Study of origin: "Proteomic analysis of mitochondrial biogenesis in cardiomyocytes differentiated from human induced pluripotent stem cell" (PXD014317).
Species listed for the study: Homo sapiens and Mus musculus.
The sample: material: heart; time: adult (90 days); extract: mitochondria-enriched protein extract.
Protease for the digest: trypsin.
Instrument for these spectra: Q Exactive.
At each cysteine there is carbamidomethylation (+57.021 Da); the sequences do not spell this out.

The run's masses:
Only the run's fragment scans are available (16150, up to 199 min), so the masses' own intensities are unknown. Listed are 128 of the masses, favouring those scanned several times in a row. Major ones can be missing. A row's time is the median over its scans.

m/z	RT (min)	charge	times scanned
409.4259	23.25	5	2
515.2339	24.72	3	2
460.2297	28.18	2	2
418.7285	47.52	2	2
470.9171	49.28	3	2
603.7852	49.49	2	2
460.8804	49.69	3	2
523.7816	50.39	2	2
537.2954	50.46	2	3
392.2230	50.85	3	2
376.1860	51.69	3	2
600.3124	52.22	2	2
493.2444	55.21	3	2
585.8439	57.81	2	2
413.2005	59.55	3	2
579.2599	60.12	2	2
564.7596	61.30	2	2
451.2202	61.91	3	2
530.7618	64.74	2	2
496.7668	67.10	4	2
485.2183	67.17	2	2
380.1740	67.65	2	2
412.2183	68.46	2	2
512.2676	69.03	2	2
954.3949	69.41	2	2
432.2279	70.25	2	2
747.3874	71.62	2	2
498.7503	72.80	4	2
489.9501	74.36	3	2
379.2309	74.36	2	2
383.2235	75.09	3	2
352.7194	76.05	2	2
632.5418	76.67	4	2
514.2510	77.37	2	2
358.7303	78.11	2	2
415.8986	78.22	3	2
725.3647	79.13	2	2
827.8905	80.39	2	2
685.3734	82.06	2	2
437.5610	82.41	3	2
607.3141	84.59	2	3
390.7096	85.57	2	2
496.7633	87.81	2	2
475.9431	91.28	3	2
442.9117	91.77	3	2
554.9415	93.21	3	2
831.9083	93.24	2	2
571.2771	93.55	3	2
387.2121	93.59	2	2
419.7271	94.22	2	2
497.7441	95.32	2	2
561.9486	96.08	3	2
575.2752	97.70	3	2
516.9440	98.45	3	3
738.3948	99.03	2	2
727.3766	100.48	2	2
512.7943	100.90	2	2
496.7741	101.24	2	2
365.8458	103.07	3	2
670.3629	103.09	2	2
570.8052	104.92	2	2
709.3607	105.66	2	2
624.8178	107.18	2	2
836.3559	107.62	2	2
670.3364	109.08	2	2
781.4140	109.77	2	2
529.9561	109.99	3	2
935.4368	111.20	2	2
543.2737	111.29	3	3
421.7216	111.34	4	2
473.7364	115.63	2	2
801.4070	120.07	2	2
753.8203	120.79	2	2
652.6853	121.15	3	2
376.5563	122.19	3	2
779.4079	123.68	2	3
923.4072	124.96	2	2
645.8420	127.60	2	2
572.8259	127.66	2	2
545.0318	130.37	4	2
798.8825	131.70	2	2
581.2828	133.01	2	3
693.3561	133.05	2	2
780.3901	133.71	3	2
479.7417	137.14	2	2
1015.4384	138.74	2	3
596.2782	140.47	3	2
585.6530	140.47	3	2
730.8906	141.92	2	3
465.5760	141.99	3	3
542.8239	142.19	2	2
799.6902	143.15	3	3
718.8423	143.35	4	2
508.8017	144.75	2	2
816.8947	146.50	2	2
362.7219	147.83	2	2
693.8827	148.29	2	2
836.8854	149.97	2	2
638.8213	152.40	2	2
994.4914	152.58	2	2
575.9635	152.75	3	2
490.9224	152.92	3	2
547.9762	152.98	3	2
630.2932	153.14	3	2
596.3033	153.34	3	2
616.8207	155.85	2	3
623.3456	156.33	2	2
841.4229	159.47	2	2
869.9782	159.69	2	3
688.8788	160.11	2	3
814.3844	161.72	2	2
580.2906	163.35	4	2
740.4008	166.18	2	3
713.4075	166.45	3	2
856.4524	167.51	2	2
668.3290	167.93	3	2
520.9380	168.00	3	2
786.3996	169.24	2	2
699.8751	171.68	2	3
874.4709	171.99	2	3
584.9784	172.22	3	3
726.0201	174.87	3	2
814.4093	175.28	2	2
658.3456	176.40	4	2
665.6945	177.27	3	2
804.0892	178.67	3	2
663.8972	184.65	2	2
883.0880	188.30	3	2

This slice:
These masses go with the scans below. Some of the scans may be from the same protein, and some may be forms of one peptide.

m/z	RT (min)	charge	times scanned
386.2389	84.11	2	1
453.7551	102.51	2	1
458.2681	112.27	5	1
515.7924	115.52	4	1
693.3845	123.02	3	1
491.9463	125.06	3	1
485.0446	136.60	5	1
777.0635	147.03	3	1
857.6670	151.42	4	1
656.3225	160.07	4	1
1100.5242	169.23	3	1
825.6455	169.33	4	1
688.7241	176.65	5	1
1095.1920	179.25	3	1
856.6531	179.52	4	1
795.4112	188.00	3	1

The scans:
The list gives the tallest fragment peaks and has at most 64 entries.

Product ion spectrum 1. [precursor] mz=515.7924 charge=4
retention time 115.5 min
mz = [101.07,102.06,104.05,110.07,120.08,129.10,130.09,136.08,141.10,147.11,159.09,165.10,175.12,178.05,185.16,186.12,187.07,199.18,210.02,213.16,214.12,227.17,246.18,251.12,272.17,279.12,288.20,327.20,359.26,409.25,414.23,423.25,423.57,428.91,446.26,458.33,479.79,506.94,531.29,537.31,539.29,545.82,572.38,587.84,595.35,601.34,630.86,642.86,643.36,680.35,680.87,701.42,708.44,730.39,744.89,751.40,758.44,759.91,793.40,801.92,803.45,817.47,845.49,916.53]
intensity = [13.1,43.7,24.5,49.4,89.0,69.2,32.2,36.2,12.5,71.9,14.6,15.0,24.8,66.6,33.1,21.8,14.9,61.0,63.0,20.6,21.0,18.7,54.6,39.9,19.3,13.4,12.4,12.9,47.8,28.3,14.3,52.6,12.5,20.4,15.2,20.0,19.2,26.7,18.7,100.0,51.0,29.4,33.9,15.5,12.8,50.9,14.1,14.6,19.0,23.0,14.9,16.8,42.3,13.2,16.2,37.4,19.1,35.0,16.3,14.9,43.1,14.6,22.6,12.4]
Labelled peaks:
- 147.11: y1+ +K
- 246.18: y2+ +V
- 359.26: y3+ +I
- 458.33: y4+ +V
- 572.38: y5+ +N
- 701.42: y6+ +E
- 758.44: y7+ +G
- 595.35: b5+
- 708.44: b6+ +I
- 845.49: b7+ +H
- 423.25: b7++
- 479.79: b8++ +I
- 537.31: b9++ +D
- 601.34: b10++ +Q
- 744.89: b13++ +TGE
- 129.10: y1-H2O+
- 130.09: y1-NH3+
- 642.86: b11-H2O++
- 793.40: b14-NH3++
- 327.20: internal-NVI
- 101.07: Q immonium
- 102.06: E immonium
- 110.07: H immonium
- 643.36: b11-H2O++ iso1
Candidate sequences:
1. LERPVIHIDQTGENVIVK, probability 0.99
Protein: Amine oxidase [flavin-containing] B (Maob, Q8BW75)

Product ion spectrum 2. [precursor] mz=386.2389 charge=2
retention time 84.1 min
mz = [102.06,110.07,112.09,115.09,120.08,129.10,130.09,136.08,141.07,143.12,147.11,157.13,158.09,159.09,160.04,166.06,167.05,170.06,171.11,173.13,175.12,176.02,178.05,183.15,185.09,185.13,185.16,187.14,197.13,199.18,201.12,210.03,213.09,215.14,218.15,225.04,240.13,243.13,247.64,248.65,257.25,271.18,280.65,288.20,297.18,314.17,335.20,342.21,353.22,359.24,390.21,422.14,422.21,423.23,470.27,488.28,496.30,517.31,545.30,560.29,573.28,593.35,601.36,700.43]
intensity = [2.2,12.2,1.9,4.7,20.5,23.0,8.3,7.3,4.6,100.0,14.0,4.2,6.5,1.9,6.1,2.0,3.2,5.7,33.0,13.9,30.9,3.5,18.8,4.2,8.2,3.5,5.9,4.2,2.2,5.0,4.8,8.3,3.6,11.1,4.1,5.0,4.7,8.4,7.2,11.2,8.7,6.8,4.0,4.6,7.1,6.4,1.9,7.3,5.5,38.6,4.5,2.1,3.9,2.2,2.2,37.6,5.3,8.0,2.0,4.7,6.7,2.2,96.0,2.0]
Labelled peaks:
- 175.12: y1+ +R
- 288.20: y2+ +L
- 359.24: y3+ +A
- 488.28: y4+ +E
- 601.36: y5+ +L
- 700.43: y6+ +V
- 171.11: b2+ +AV
- 158.09: y1-NH3+
- 271.18: y2-NH3+
- 342.21: y3-NH3+
- 470.27: y4-H2O+
- 143.12: a2+
- 157.13: internal-AL-CO
- 185.13: internal-AL
- 215.14: internal-LE-CO
- 243.13: internal-LE
- 314.17: internal-LEA
- 102.06: E immonium
- 112.09: R-NH3 immonium
Candidate sequences:
1. AVLEALR, probability 0.99
Protein: Coiled-coil domain-containing protein 40 (CCDC40, Q4G0X9, Homo sapiens)

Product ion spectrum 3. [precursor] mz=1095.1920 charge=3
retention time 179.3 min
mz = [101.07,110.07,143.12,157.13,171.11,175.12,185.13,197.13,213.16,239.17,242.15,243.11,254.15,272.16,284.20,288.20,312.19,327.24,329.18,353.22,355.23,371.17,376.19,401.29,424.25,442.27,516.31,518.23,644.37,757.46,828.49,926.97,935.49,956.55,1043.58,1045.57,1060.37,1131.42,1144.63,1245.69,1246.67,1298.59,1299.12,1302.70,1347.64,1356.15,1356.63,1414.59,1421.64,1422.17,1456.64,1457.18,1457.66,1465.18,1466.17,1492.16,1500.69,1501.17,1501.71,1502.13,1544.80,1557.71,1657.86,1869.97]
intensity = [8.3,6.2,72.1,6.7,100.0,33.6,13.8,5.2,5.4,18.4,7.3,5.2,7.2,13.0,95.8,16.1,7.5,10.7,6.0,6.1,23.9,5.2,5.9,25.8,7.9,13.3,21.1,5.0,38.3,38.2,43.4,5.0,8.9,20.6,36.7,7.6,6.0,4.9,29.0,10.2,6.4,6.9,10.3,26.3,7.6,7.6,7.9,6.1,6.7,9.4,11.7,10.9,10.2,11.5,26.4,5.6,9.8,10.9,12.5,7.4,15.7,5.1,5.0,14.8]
Labelled peaks:
- 175.12: y1+ +R
- 288.20: y2+ +I
- 401.29: y3+ +I
- 516.31: y4+ +D
- 644.37: y5+ +Q
- 757.46: y6+ +I
- 828.49: y7+ +A
- 956.55: y8+ +Q
- 1043.58: y9+ +S
- 1144.63: y10+ +T
- 1245.69: y11+ +T
- 1302.70: y12+ +G
- 1544.80: y15+ +GGQ
- 1657.86: y16+ +I
- 1869.97: y18+ +PD
- 935.49: y18++
- 1356.15: y25++
- 1421.64: y26++ +M
- 1465.18: y27++ +S
- 1500.69: y28++ +A
- 171.11: b2+ +AV
- 284.20: b3+ +L
- 355.23: b4+ +A
- 442.27: b5+ +S
- 1414.59: b13+
- 926.97: y18-NH3++
- 1347.64: y25-NH3++
- 1456.64: y27-NH3++
- 1492.16: y28-NH3++
- 424.25: b5-H2O+
- 143.12: a2+
- 327.24: a4+
- 157.13: internal-LA-CO
- 185.13: internal-LA
- 213.16: internal-VL
- 242.15: internal-IQ
- 243.11: internal-GGQ
- 254.15: internal-LAS-H2O
- 272.16: internal-LAS
- 101.07: Q immonium
- 110.07: H immonium
Candidate sequences:
1. AVLASMDNENMHTPDIGGQGTTSQAIQDIIR, probability 0.99
Protein: Isocitrate dehydrogenase [NAD] subunit gamma 1, mitochondrial (Idh3g, P70404)

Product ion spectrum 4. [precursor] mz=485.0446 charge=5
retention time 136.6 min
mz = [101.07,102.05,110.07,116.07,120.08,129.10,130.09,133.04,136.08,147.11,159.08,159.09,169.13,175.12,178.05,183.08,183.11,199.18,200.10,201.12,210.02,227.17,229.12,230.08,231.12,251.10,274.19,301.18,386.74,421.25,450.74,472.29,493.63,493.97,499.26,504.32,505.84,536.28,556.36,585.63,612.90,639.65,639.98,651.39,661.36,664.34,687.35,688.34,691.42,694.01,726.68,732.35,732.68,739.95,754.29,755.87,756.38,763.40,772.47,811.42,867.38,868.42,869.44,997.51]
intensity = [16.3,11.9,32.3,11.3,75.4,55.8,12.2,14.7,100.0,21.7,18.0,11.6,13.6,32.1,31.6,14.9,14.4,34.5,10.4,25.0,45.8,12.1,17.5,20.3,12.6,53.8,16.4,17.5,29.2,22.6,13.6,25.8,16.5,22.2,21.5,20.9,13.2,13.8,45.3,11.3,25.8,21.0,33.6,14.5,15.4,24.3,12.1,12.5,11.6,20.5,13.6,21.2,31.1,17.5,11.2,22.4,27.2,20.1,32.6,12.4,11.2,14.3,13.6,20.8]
Labelled peaks:
- 175.12: y1+ +R
- 274.19: y2+ +V
- 421.25: y3+ +F
- 536.28: y4+ +D
- 664.34: y5+ +Q
- 763.40: y6+ +V
- 450.74: y7++ +H
- 997.51: y8+ +P
- 499.26: y8++
- 687.35: y11++ +FTQ
- 755.87: y12++ +H
- 639.65: y15+++ +YDK
- 694.01: y16+++ +Y
- 732.35: y17+++ +D
- 227.17: b2+ +LL
- 811.42: y13-NH3++
- 199.18: a2+
- 101.07: Q immonium
- 110.07: H immonium
- 120.08: F immonium
- 136.08: Y immonium
- 639.98: y15+++ iso1
- 732.68: y17+++ iso1
- 756.38: y12++ iso1
Candidate sequences:
1. LLDYYDKHFTQPHVQDFVR, probability 0.99
Protein: Malonate--CoA ligase ACSF3, mitochondrial (Acsf3, Q3URE1)

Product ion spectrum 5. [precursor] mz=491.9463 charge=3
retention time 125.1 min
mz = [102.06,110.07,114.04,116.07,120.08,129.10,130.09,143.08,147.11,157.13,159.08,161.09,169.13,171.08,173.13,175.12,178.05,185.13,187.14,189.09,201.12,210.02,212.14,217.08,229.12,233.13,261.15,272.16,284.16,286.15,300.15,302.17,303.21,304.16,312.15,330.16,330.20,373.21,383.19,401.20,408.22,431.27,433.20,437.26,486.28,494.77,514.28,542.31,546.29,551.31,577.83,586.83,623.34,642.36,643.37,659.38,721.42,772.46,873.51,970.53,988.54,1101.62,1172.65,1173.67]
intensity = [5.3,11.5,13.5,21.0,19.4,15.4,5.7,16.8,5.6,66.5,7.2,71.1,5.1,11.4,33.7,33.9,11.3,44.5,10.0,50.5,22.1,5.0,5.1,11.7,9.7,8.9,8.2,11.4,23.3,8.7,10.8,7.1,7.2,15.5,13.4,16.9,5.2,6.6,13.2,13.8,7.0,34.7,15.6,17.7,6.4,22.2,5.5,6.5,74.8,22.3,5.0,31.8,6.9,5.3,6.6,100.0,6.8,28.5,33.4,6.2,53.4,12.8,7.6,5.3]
Labelled peaks:
- 147.11: y1+ +K
- 261.15: y2+ +N
- 659.38: y5+ +REL
- 330.20: y5++
- 772.46: y6+ +I
- 408.22: b7++
- 486.28: b8++ +R
- 129.10: y1-H2O+
- 130.09: y1-NH3+
- 642.36: y5-NH3+
- 120.08: b2-NH3++
- 102.06: E immonium
Candidate sequences:
1. RVEAM[+15.9949]VIRELNK, probability 0.90
Protein: Cytoplasmic dynein 2 intermediate chain 2 (DYNC2I2, Q96EX3, Homo sapiens)

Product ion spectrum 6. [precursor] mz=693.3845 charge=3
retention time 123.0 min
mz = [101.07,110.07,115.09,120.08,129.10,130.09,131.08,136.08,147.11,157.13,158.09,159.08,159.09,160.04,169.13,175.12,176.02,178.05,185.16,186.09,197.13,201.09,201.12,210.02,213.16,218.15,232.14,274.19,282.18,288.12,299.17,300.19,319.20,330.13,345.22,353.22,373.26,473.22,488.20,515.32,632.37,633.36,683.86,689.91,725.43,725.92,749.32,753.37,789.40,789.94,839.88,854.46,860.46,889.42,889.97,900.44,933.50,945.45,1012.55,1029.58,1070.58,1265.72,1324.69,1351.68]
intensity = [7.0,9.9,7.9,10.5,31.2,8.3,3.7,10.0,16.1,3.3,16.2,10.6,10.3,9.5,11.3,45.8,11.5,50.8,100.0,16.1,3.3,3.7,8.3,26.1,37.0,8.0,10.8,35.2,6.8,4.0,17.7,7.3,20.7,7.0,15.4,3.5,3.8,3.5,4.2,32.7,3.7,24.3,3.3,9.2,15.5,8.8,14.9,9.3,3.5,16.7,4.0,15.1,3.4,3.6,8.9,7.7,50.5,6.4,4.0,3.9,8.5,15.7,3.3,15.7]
Labelled peaks:
- 147.11: y1+ +K
- 218.15: y2+ +A
- 319.20: y3+ +T
- 515.32: y5+ +PV
- 1265.72: y12+
- 633.36: y12++
- 689.91: y13++ +L
- 789.94: y15++ +EA
- 854.46: y16++ +E
- 933.50: y18++ +SA
- 213.16: b2+ +VI
- 300.19: b3+ +S
- 129.10: y1-H2O+
- 130.09: y1-NH3+
- 201.12: y2-NH3+
- 282.18: b3-H2O+
- 353.22: b4-H2O+
- 185.16: a2+
- 131.08: internal-SA-CO
- 159.08: internal-SA
- 169.13: internal-PV-CO
- 197.13: internal-PV
- 201.09: internal-AE
- 288.12: internal-SAE
- 330.13: internal-AEE
Candidate sequences:
1. VISAEEALPGRTEPIPVTAK, probability 0.99
Protein: Mitochondrial peptide methionine sulfoxide reductase (Msra, Q9D6Y7)

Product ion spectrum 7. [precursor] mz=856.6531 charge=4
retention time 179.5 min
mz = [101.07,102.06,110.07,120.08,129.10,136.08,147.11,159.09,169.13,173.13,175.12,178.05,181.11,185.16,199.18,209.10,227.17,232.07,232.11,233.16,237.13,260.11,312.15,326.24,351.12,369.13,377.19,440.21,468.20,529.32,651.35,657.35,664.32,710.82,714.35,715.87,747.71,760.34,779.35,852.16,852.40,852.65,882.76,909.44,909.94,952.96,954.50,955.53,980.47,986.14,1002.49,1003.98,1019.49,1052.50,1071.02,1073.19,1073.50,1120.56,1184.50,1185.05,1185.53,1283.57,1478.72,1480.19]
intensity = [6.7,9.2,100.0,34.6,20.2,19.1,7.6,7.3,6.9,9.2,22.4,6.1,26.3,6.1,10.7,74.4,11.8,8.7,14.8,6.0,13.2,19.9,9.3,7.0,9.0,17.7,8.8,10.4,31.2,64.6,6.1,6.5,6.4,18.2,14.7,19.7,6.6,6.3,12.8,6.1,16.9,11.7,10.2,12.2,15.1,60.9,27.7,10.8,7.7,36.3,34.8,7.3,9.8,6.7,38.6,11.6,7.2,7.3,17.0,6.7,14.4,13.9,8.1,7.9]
Labelled peaks:
- 175.12: y1+ +R
- 529.32: y9++
- 651.35: y11++ +ED
- 715.87: y12++ +E
- 909.44: y16++
- 952.96: y17++ +S
- 1002.49: y18++ +V
- 1071.02: y19++ +H
- 714.35: y19+++
- 1120.56: y20++ +V
- 986.14: y26+++
- 209.10: b2+ +HA
- 369.13: b3+ +C
- 468.20: b4+ +V
- 664.32: b6+ +PV
- 779.35: b7+ +D
- 1184.50: b10+ +FEE
- 1283.57: b11+ +V
- 710.82: b12++ +H
- 351.12: b3-H2O+
- 181.11: a2+
- 440.21: a4+
- 852.40: parent-NH3++++
- 232.07: internal-AC
- 237.13: internal-VH
- 312.15: internal-PVD
- 102.06: E immonium
- 110.07: H immonium
- 120.08: F immonium
- 852.65: parent-NH3++++ iso1
- 909.94: y16++ iso1
Candidate sequences:
1. HACVPVDFEEVHVSSNADEEDIRNAIMAIR, probability 0.90
Protein: Isocitrate dehydrogenase [NAD] subunit gamma 1, mitochondrial (Idh3g, P70404)

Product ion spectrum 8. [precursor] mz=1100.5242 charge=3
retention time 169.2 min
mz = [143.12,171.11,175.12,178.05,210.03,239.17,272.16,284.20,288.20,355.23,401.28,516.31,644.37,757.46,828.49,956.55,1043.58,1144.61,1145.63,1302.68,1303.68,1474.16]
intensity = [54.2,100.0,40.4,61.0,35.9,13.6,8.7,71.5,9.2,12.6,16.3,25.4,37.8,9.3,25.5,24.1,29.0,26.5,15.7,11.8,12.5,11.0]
Labelled peaks:
- 175.12: y1+ +R
- 288.20: y2+ +I
- 401.28: y3+ +I
- 516.31: y4+ +D
- 644.37: y5+ +Q
- 757.46: y6+ +I
- 828.49: y7+ +A
- 956.55: y8+ +Q
- 1043.58: y9+ +S
- 1144.61: y10+ +T
- 1302.68: y12+ +GT
- 171.11: b2+ +AV
- 284.20: b3+ +L
- 355.23: b4+ +A
- 143.12: a2+
- 1303.68: y12+ iso1
Candidate sequences:
1. AVLASMDNENM[+15.9949]HTPDIGGQGTTSQAIQDIIR, probability 0.50
2. AVLASM[+15.9949]DNENMHTPDIGGQGTTSQAIQDIIR, probability 0.40
Same sequence; the site is what is uncertain.
Protein: Isocitrate dehydrogenase [NAD] subunit gamma 1, mitochondrial (Idh3g, P70404)

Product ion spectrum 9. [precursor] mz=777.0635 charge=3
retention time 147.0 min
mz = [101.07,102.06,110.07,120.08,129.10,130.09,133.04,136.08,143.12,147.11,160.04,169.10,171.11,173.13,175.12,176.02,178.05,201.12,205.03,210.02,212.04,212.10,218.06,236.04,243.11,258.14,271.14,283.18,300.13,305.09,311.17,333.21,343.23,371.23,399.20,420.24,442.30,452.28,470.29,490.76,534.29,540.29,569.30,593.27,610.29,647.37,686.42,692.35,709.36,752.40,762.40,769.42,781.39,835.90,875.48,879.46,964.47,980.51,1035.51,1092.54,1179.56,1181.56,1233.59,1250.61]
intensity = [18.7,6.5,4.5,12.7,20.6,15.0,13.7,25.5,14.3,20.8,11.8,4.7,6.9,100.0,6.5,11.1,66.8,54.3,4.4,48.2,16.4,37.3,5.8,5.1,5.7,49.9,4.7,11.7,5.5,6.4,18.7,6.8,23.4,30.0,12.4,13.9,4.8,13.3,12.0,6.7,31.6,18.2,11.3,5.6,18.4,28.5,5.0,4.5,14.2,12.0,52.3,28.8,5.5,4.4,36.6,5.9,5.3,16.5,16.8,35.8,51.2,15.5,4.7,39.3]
Labelled peaks:
- 147.11: y1+ +K
- 333.21: y3+ +SV
- 420.24: y4+ +S
- 534.29: y5+ +N
- 647.37: y6+ +I
- 762.40: y7+ +D
- 875.48: y8+ +L
- 1035.51: y9+ +C
- 1092.54: y10+ +G
- 1179.56: y11+ +S
- 1250.61: y12+ +A
- 201.12: b2+ +TV
- 258.14: b3+ +G
- 371.23: b4+ +I
- 470.29: b5+ +V
- 769.42: b8+ +GNQ
- 980.51: b10+ +PN
- 129.10: y1-H2O+
- 130.09: y1-NH3+
- 1233.59: y12-NH3+
- 835.90: y16-H2O++
- 452.28: b5-H2O+
- 752.40: b8-NH3+
- 173.13: a2+
- 343.23: a4+
- 442.30: a5+
- 143.12: internal-GI-CO
- 171.11: internal-GI
- 212.10: internal-PN
- 218.06: internal-GC
- 243.11: internal-NQ
- 271.14: internal-VGN
- 305.09: internal-SGC
- 311.17: internal-PNV
- 399.20: internal-VGNQ
- 101.07: Q immonium
- 133.04: C(cam) immonium
Candidate sequences:
1. TVGIVGNQPNVASGCLDINSSVK, probability 0.99
Protein: Propionyl-CoA carboxylase beta chain, mitochondrial (Pccb, Q99MN9)

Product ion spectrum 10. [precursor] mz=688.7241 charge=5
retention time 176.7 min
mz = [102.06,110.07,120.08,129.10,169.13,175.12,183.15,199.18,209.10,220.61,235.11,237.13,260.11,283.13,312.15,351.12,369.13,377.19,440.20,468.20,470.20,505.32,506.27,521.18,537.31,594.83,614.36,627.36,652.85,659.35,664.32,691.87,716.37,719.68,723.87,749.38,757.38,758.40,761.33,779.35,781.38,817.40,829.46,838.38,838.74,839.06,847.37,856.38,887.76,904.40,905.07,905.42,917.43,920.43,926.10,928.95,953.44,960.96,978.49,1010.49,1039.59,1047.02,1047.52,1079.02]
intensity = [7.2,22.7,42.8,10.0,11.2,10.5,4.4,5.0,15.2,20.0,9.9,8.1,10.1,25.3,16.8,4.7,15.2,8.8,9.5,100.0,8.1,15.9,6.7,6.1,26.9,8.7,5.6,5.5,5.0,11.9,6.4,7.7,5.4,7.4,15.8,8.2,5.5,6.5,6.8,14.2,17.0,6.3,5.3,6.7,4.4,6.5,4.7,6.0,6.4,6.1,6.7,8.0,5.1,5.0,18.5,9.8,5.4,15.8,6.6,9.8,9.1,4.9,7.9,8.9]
Compared with scan 7, the neutral mass is about 16.00 Da heavier. Shared peaks include scan 7's b2+, b3+, b4+, b6+, b7+ and y1+. Shifted by that mass, divided by the ion's charge: that scan's y9++ to 537.31, y11++ to 659.35, y12++ to 723.87, y16++ to 917.43, y17++ to 960.96.
Labelled peaks:
- 175.12: y1+ +R
- 537.31: y9++
- 594.83: y10++ +D
- 659.35: y11++ +E
- 723.87: y12++ +E
- 781.38: y13++ +D
- 917.43: y16++ +SNA
- 960.96: y17++ +S
- 1010.49: y18++ +V
- 1079.02: y19++ +H
- 719.68: y19+++
- 887.76: y23+++
- 926.10: y24+++ +D
- 209.10: b2+ +HA
- 369.13: b3+ +C
- 468.20: b4+ +V
- 283.13: b5++ +P
- 664.32: b6+ +V
- 779.35: b7+ +D
- 904.40: b16++
- 505.32: y9-CH4SO++
- 691.87: y12-CH4SO++
- 749.38: y13-CH4SO++
- 928.95: y17-CH4SO++
- 978.49: y18-CH4SO++
- 1047.02: y19-CH4SO++
- 351.12: b3-H2O+
- 761.33: b7-H2O+
- 838.38: b15-H2O++
- 440.20: a4+
- 237.13: internal-VH
- 312.15: internal-PVD
- 521.18: internal-DFEE
- 102.06: E immonium
- 110.07: H immonium
- 120.08: F immonium
- 1047.52: y19-CH4SO++ iso1
Candidate sequences:
1. HACVPVDFEEVHVSSNADEEDIRNAIM[+15.9949]AIR, probability 0.99
Protein: Isocitrate dehydrogenase [NAD] subunit gamma 1, mitochondrial (Idh3g, P70404)

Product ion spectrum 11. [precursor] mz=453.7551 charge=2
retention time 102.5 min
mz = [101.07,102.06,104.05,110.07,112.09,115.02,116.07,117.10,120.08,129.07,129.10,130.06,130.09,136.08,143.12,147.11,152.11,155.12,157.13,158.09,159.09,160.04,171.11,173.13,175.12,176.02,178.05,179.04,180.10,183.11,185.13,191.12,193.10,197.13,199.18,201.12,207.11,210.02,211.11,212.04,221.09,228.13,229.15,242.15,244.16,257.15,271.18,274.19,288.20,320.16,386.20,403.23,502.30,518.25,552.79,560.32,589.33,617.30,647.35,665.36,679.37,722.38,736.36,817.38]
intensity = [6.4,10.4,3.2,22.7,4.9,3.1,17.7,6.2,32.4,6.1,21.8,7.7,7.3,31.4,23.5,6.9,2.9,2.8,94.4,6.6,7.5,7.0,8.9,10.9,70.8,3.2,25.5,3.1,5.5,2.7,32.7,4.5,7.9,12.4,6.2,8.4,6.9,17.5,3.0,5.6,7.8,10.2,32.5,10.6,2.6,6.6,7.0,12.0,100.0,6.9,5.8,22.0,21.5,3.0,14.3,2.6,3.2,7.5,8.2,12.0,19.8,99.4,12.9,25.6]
Labelled peaks:
- 175.12: y1+ +R
- 403.23: y3+ +LD
- 502.30: y4+ +V
- 665.36: y5+ +Y
- 722.38: y6+ +G
- 185.13: b2+ +AL
- 242.15: b3+ +G
- 158.09: y1-NH3+
- 386.20: y3-NH3+
- 647.35: y5-H2O+
- 157.13: a2+
- 143.12: internal-LG-CO
- 171.11: internal-LG
- 193.10: internal-GY-CO
- 221.09: internal-GY
- 320.16: internal-GYV
- 112.09: R-NH3 immonium
- 136.08: Y immonium
Candidate sequences:
1. ALGYVLDR, probability 0.90
2. ALGYVDLR, probability 0.05
The peaks leave doubt about the order of one residue pair.
Protein: Inositol polyphosphate-5-phosphatase A (INPP5A, Q14642, Homo sapiens)

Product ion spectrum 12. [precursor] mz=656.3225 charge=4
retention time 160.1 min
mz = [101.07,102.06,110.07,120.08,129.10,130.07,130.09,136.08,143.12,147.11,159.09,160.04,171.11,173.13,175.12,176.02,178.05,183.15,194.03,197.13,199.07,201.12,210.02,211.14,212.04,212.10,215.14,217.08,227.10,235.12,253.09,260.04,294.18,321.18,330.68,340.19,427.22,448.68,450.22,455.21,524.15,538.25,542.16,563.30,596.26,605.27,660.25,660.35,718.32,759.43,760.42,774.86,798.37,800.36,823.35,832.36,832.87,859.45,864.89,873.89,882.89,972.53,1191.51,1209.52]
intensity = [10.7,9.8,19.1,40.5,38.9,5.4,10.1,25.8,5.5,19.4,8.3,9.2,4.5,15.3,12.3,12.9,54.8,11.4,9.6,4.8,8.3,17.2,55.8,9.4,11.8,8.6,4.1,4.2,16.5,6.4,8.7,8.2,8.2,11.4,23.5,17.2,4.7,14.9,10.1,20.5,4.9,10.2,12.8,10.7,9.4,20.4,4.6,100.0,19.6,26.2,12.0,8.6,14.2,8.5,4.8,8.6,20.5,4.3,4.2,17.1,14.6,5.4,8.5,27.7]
Labelled peaks:
- 147.11: y1+ +K
- 321.18: y3+ +SS
- 450.22: y4+ +E
- 563.30: y5+ +L
- 660.35: y6+ +P
- 330.68: y6++
- 759.43: y7+ +V
- 542.16: b4+
- 1209.52: b10+
- 605.27: b10++
- 718.32: b12++ +PE
- 774.86: b13++ +L
- 832.36: b14++ +D
- 882.89: b15++ +T
- 129.10: y1-H2O+
- 130.09: y1-NH3+
- 524.15: b4-H2O+
- 1191.51: b10-H2O+
- 596.26: b10-H2O++
- 823.35: b14-H2O++
- 873.89: b15-H2O++
- 102.06: a1+
- 173.13: internal-TV-CO
- 183.15: internal-PL-CO
- 197.13: internal-VP
- 199.07: internal-DT-H2O
- 201.12: internal-TV
- 211.14: internal-PL
- 217.08: internal-DT
- 227.10: internal-PE
- 253.09: internal-HD
- 340.19: internal-PEL
- 427.22: internal-PLES
- 455.21: internal-PELD
- 110.07: H immonium
Candidate sequences:
1. ECHDPSDRLVPELDTVVPLESSK, probability 0.99
Protein: Propionyl-CoA carboxylase beta chain, mitochondrial (Pccb, Q99MN9)

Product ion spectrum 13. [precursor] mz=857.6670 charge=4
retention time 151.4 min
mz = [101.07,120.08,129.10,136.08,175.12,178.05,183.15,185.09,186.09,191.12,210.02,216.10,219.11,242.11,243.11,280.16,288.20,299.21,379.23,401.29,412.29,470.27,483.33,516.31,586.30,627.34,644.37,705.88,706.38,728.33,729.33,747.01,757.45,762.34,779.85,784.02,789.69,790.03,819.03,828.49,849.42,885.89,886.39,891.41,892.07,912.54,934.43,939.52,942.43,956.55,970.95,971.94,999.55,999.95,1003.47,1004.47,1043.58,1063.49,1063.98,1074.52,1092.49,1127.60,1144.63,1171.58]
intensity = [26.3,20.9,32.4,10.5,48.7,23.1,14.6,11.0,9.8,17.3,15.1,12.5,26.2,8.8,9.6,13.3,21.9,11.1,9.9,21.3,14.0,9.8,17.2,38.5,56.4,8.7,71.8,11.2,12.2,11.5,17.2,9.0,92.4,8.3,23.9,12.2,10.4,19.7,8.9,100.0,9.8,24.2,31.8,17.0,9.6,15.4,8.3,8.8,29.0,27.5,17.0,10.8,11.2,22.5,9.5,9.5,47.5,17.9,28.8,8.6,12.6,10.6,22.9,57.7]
Against scan 3, this peptide measures about 144.08 Da heavier. The peaks in common include scan 3's y3+, y4+, y5+, y6+, y7+, y8+, y9+ and y10+.
Labelled peaks:
- 175.12: y1+ +R
- 288.20: y2+ +I
- 401.29: y3+ +I
- 516.31: y4+ +D
- 644.37: y5+ +Q
- 757.45: y6+ +I
- 379.23: y6++
- 828.49: y7+ +A
- 956.55: y8+ +Q
- 1043.58: y9+ +S
- 1144.63: y10+ +T
- 299.21: b3+ +KAV
- 412.29: b4+ +L
- 483.33: b5+ +A
- 729.33: b13++
- 779.85: b14++ +T
- 885.89: b16++ +PD
- 942.43: b17++ +I
- 970.95: b18++ +G
- 1063.49: b20++ +GQ
- 728.33: b21+++ +G
- 627.34: y5-NH3+
- 939.52: y8-NH3+
- 470.27: y8-NH3++
- 1127.60: y10-NH3+
- 186.09: internal-GQ
- 216.10: internal-SQ
- 243.11: internal-GGQ
- 101.07: Q immonium
- 886.39: b16++ iso1
Candidate sequences:
1. KAVLASM[+15.9949]DNENMHTPDIGGQGTTSQAIQDIIR, probability 0.55
2. KAVLASMDNENM[+15.9949]HTPDIGGQGTTSQAIQDIIR, probability 0.45
Same sequence; the site is what is uncertain.
Protein: Isocitrate dehydrogenase [NAD] subunit gamma 1, mitochondrial (Idh3g, P70404)

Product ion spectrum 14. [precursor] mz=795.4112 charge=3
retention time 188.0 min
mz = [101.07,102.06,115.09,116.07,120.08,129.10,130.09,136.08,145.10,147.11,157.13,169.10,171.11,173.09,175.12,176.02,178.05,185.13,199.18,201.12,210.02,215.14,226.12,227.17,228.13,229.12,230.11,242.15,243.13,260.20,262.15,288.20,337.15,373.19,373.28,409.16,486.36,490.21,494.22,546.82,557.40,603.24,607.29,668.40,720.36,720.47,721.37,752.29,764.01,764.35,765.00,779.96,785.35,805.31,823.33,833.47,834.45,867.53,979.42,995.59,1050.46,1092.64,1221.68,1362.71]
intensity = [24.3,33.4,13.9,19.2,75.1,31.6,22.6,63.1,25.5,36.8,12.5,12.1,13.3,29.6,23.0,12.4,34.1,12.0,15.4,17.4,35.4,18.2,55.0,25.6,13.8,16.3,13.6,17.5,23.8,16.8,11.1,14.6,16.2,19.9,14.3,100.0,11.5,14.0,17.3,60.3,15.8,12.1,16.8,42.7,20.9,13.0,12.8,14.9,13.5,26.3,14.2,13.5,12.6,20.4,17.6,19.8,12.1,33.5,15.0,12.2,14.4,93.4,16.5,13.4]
Labelled peaks:
- 147.11: y1+ +K
- 260.20: y2+ +L
- 373.28: y3+ +L
- 486.36: y4+ +L
- 557.40: y5+ +A
- 720.47: y6+ +Y
- 867.53: y7+ +F
- 995.59: y8+ +Q
- 1092.64: y9+ +P
- 546.82: y9++
- 1221.68: y10+ +E
- 173.09: b2+ +TA
- 752.29: b7+
- 823.33: b8+ +A
- 979.42: b10+ +VG
- 1050.46: b11+ +A
- 129.10: y1-H2O+
- 130.09: y1-NH3+
- 603.24: b6-H2O+
- 805.31: b8-H2O+
- 145.10: a2+
- 157.13: internal-AI-CO
- 171.11: internal-AV
- 185.13: internal-AI
- 199.18: internal-LL-CO
- 215.14: internal-IE-CO
- 226.12: internal-PQ
- 227.17: internal-LL
- 228.13: internal-AVG
- 242.15: internal-GAI
- 243.13: internal-IE
- 373.19: internal-PQF
- 607.29: internal-PQFYA
- 101.07: Q immonium
- 102.06: E immonium
- 120.08: F immonium
- 136.08: Y immonium
Candidate sequences:
1. TADGEFMAVGAIEPQFYALLLK, probability 0.99
Protein: Alpha-methylacyl-CoA racemase (Amacr, O09174)

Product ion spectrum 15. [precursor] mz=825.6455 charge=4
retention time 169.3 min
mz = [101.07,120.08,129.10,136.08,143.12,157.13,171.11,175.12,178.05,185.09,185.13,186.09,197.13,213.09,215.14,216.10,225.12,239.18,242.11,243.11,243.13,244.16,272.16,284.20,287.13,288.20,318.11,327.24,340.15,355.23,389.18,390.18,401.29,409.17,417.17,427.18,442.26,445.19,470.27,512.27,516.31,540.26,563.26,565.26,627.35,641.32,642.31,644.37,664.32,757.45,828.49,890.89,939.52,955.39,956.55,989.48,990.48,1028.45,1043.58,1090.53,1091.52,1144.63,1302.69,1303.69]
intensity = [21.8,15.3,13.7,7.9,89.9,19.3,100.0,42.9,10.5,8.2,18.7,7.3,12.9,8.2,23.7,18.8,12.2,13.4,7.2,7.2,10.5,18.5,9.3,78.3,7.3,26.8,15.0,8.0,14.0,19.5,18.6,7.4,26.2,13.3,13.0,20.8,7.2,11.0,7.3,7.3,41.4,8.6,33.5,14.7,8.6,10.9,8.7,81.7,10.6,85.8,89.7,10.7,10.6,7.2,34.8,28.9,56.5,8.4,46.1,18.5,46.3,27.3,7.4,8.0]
Relative to scan 3, this peptide measures about 16.00 Da heavier. The peaks in common include scan 3's y4+, y5+, y6+, y7+, y8+, y9+, y10+ and y12+.
Labelled peaks:
- 175.12: y1+ +R
- 288.20: y2+ +I
- 401.29: y3+ +I
- 516.31: y4+ +D
- 644.37: y5+ +Q
- 757.45: y6+ +I
- 828.49: y7+ +A
- 956.55: y8+ +Q
- 1043.58: y9+ +S
- 1144.63: y10+ +T
- 1302.69: y12+ +GT
- 171.11: b2+ +AV
- 284.20: b3+ +L
- 355.23: b4+ +A
- 442.26: b5+ +S
- 627.35: y5-NH3+
- 939.52: y8-NH3+
- 470.27: y8-NH3++
- 143.12: a2+
- 327.24: a4+
- 157.13: internal-LA-CO
- 185.09: internal-PD-CO
- 185.13: internal-LA
- 186.09: internal-GQ
- 213.09: internal-PD
- 216.10: internal-SQ
- 243.11: internal-GGQ
- 272.16: internal-LAS
- 287.13: internal-QGT
- 101.07: Q immonium
- 1303.69: y12+ iso1
Candidate sequences:
1. AVLASMDNENM[+15.9949]HTPDIGGQGTTSQAIQDIIR, probability 0.55
2. AVLASM[+15.9949]DNENMHTPDIGGQGTTSQAIQDIIR, probability 0.45
Same sequence; the site is what is uncertain.
Protein: Isocitrate dehydrogenase [NAD] subunit gamma 1, mitochondrial (Idh3g, P70404)

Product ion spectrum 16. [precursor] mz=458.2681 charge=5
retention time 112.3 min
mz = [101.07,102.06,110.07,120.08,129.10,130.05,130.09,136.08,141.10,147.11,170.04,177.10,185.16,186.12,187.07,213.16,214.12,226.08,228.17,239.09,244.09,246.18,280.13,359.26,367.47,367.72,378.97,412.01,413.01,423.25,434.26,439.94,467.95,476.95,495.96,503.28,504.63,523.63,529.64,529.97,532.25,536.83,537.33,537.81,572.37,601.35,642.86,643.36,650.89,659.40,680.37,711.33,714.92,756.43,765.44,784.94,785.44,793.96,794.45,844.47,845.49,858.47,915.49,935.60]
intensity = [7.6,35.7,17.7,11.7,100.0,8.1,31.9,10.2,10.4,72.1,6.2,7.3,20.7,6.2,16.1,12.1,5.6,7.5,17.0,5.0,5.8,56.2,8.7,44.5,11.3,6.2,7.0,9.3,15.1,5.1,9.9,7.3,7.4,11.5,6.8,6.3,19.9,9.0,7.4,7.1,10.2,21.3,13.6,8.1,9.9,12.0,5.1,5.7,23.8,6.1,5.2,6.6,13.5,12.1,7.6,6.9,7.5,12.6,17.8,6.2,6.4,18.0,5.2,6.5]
Compared with scan 1, the neutral mass is about 227.16 Da heavier. The peaks in common include scan 1's y1+, y2+, y3+ and y5+. Shifted by that mass, divided by the ion's charge: scan 1's b6+ to 935.60 (b8+ here), b7++ to 536.83 (b9++ here), b9++ to 650.89 (b11++ here), b10++ to 714.92 (b12++ here), b13++ to 858.47 (b15++ here).
Labelled peaks:
- 147.11: y1+ +K
- 246.18: y2+ +V
- 359.26: y3+ +I
- 572.37: y5+ +NV
- 228.17: b2+ +VK
- 935.60: b8+
- 536.83: b9++ +H
- 650.89: b11++ +ID
- 434.26: b11+++
- 714.92: b12++ +Q
- 476.95: b12+++
- 765.44: b13++ +T
- 793.96: b14++ +G
- 529.64: b14+++
- 858.47: b15++ +E
- 915.49: b16++ +N
- 129.10: y1-H2O+
- 130.09: y1-NH3+
- 756.43: b13-H2O++
- 784.94: b14-H2O++
- 785.44: b14-NH3++
- 185.16: internal-VI-CO
- 186.12: internal-NV-CO
- 187.07: internal-GE
- 213.16: internal-VI
- 214.12: internal-NV
- 244.09: internal-DQ
- 101.07: Q immonium
- 102.06: E immonium
- 110.07: H immonium
- 794.45: b14++ iso1
Candidate sequences:
1. VKLERPVIHIDQTGENVIVK, probability 0.99
Protein: Amine oxidase [flavin-containing] B (Maob, Q8BW75)

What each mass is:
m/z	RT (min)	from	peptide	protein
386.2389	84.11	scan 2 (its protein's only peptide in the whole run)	AVLEALR	CCDC40 (rests on one peptide)
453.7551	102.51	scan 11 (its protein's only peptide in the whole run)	ALGYVLDR	INPP5A (rests on one peptide)
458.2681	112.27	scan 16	VKLERPVIHIDQTGENVIVK	Maob
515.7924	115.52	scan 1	LERPVIHIDQTGENVIVK	Maob
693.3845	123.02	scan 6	VISAEEALPGRTEPIPVTAK	Msra
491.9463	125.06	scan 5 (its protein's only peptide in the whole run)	RVEAM[+15.9949]VIRELNK	DYNC2I2 (rests on one peptide)
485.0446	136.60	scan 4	LLDYYDKHFTQPHVQDFVR	Acsf3
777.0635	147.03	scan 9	TVGIVGNQPNVASGCLDINSSVK	Pccb
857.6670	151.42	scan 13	KAVLASM[+15.9949]DNENMHTPDIGGQGTTSQAIQDIIR (site uncertain)	Idh3g
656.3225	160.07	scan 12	ECHDPSDRLVPELDTVVPLESSK	Pccb
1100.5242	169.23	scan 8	AVLASMDNENM[+15.9949]HTPDIGGQGTTSQAIQDIIR (site uncertain)	Idh3g
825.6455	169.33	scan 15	AVLASMDNENM[+15.9949]HTPDIGGQGTTSQAIQDIIR (site uncertain)	Idh3g
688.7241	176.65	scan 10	HACVPVDFEEVHVSSNADEEDIRNAIM[+15.9949]AIR	Idh3g
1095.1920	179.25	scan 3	AVLASMDNENMHTPDIGGQGTTSQAIQDIIR	Idh3g
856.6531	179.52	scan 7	HACVPVDFEEVHVSSNADEEDIRNAIMAIR	Idh3g
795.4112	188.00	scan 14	TADGEFMAVGAIEPQFYALLLK	Amacr

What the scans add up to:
- Scans 1 and 16: 2 peptides of Amine oxidase [flavin-containing] B (Maob, Q8BW75). These scans cover residues 229-248 of its 520 residues.
- Scans 3, 7, 8, 10, 13 and 15: 3 peptides of Isocitrate dehydrogenase [NAD] subunit gamma 1, mitochondrial (Idh3g, P70404). These scans cover residues 79-108 and 350-381 of its 393 residues.
- Scans 9 and 12: 2 peptides of Propionyl-CoA carboxylase beta chain, mitochondrial (Pccb, Q99MN9). These scans cover residues 292-314 and 353-375 of its 541 residues.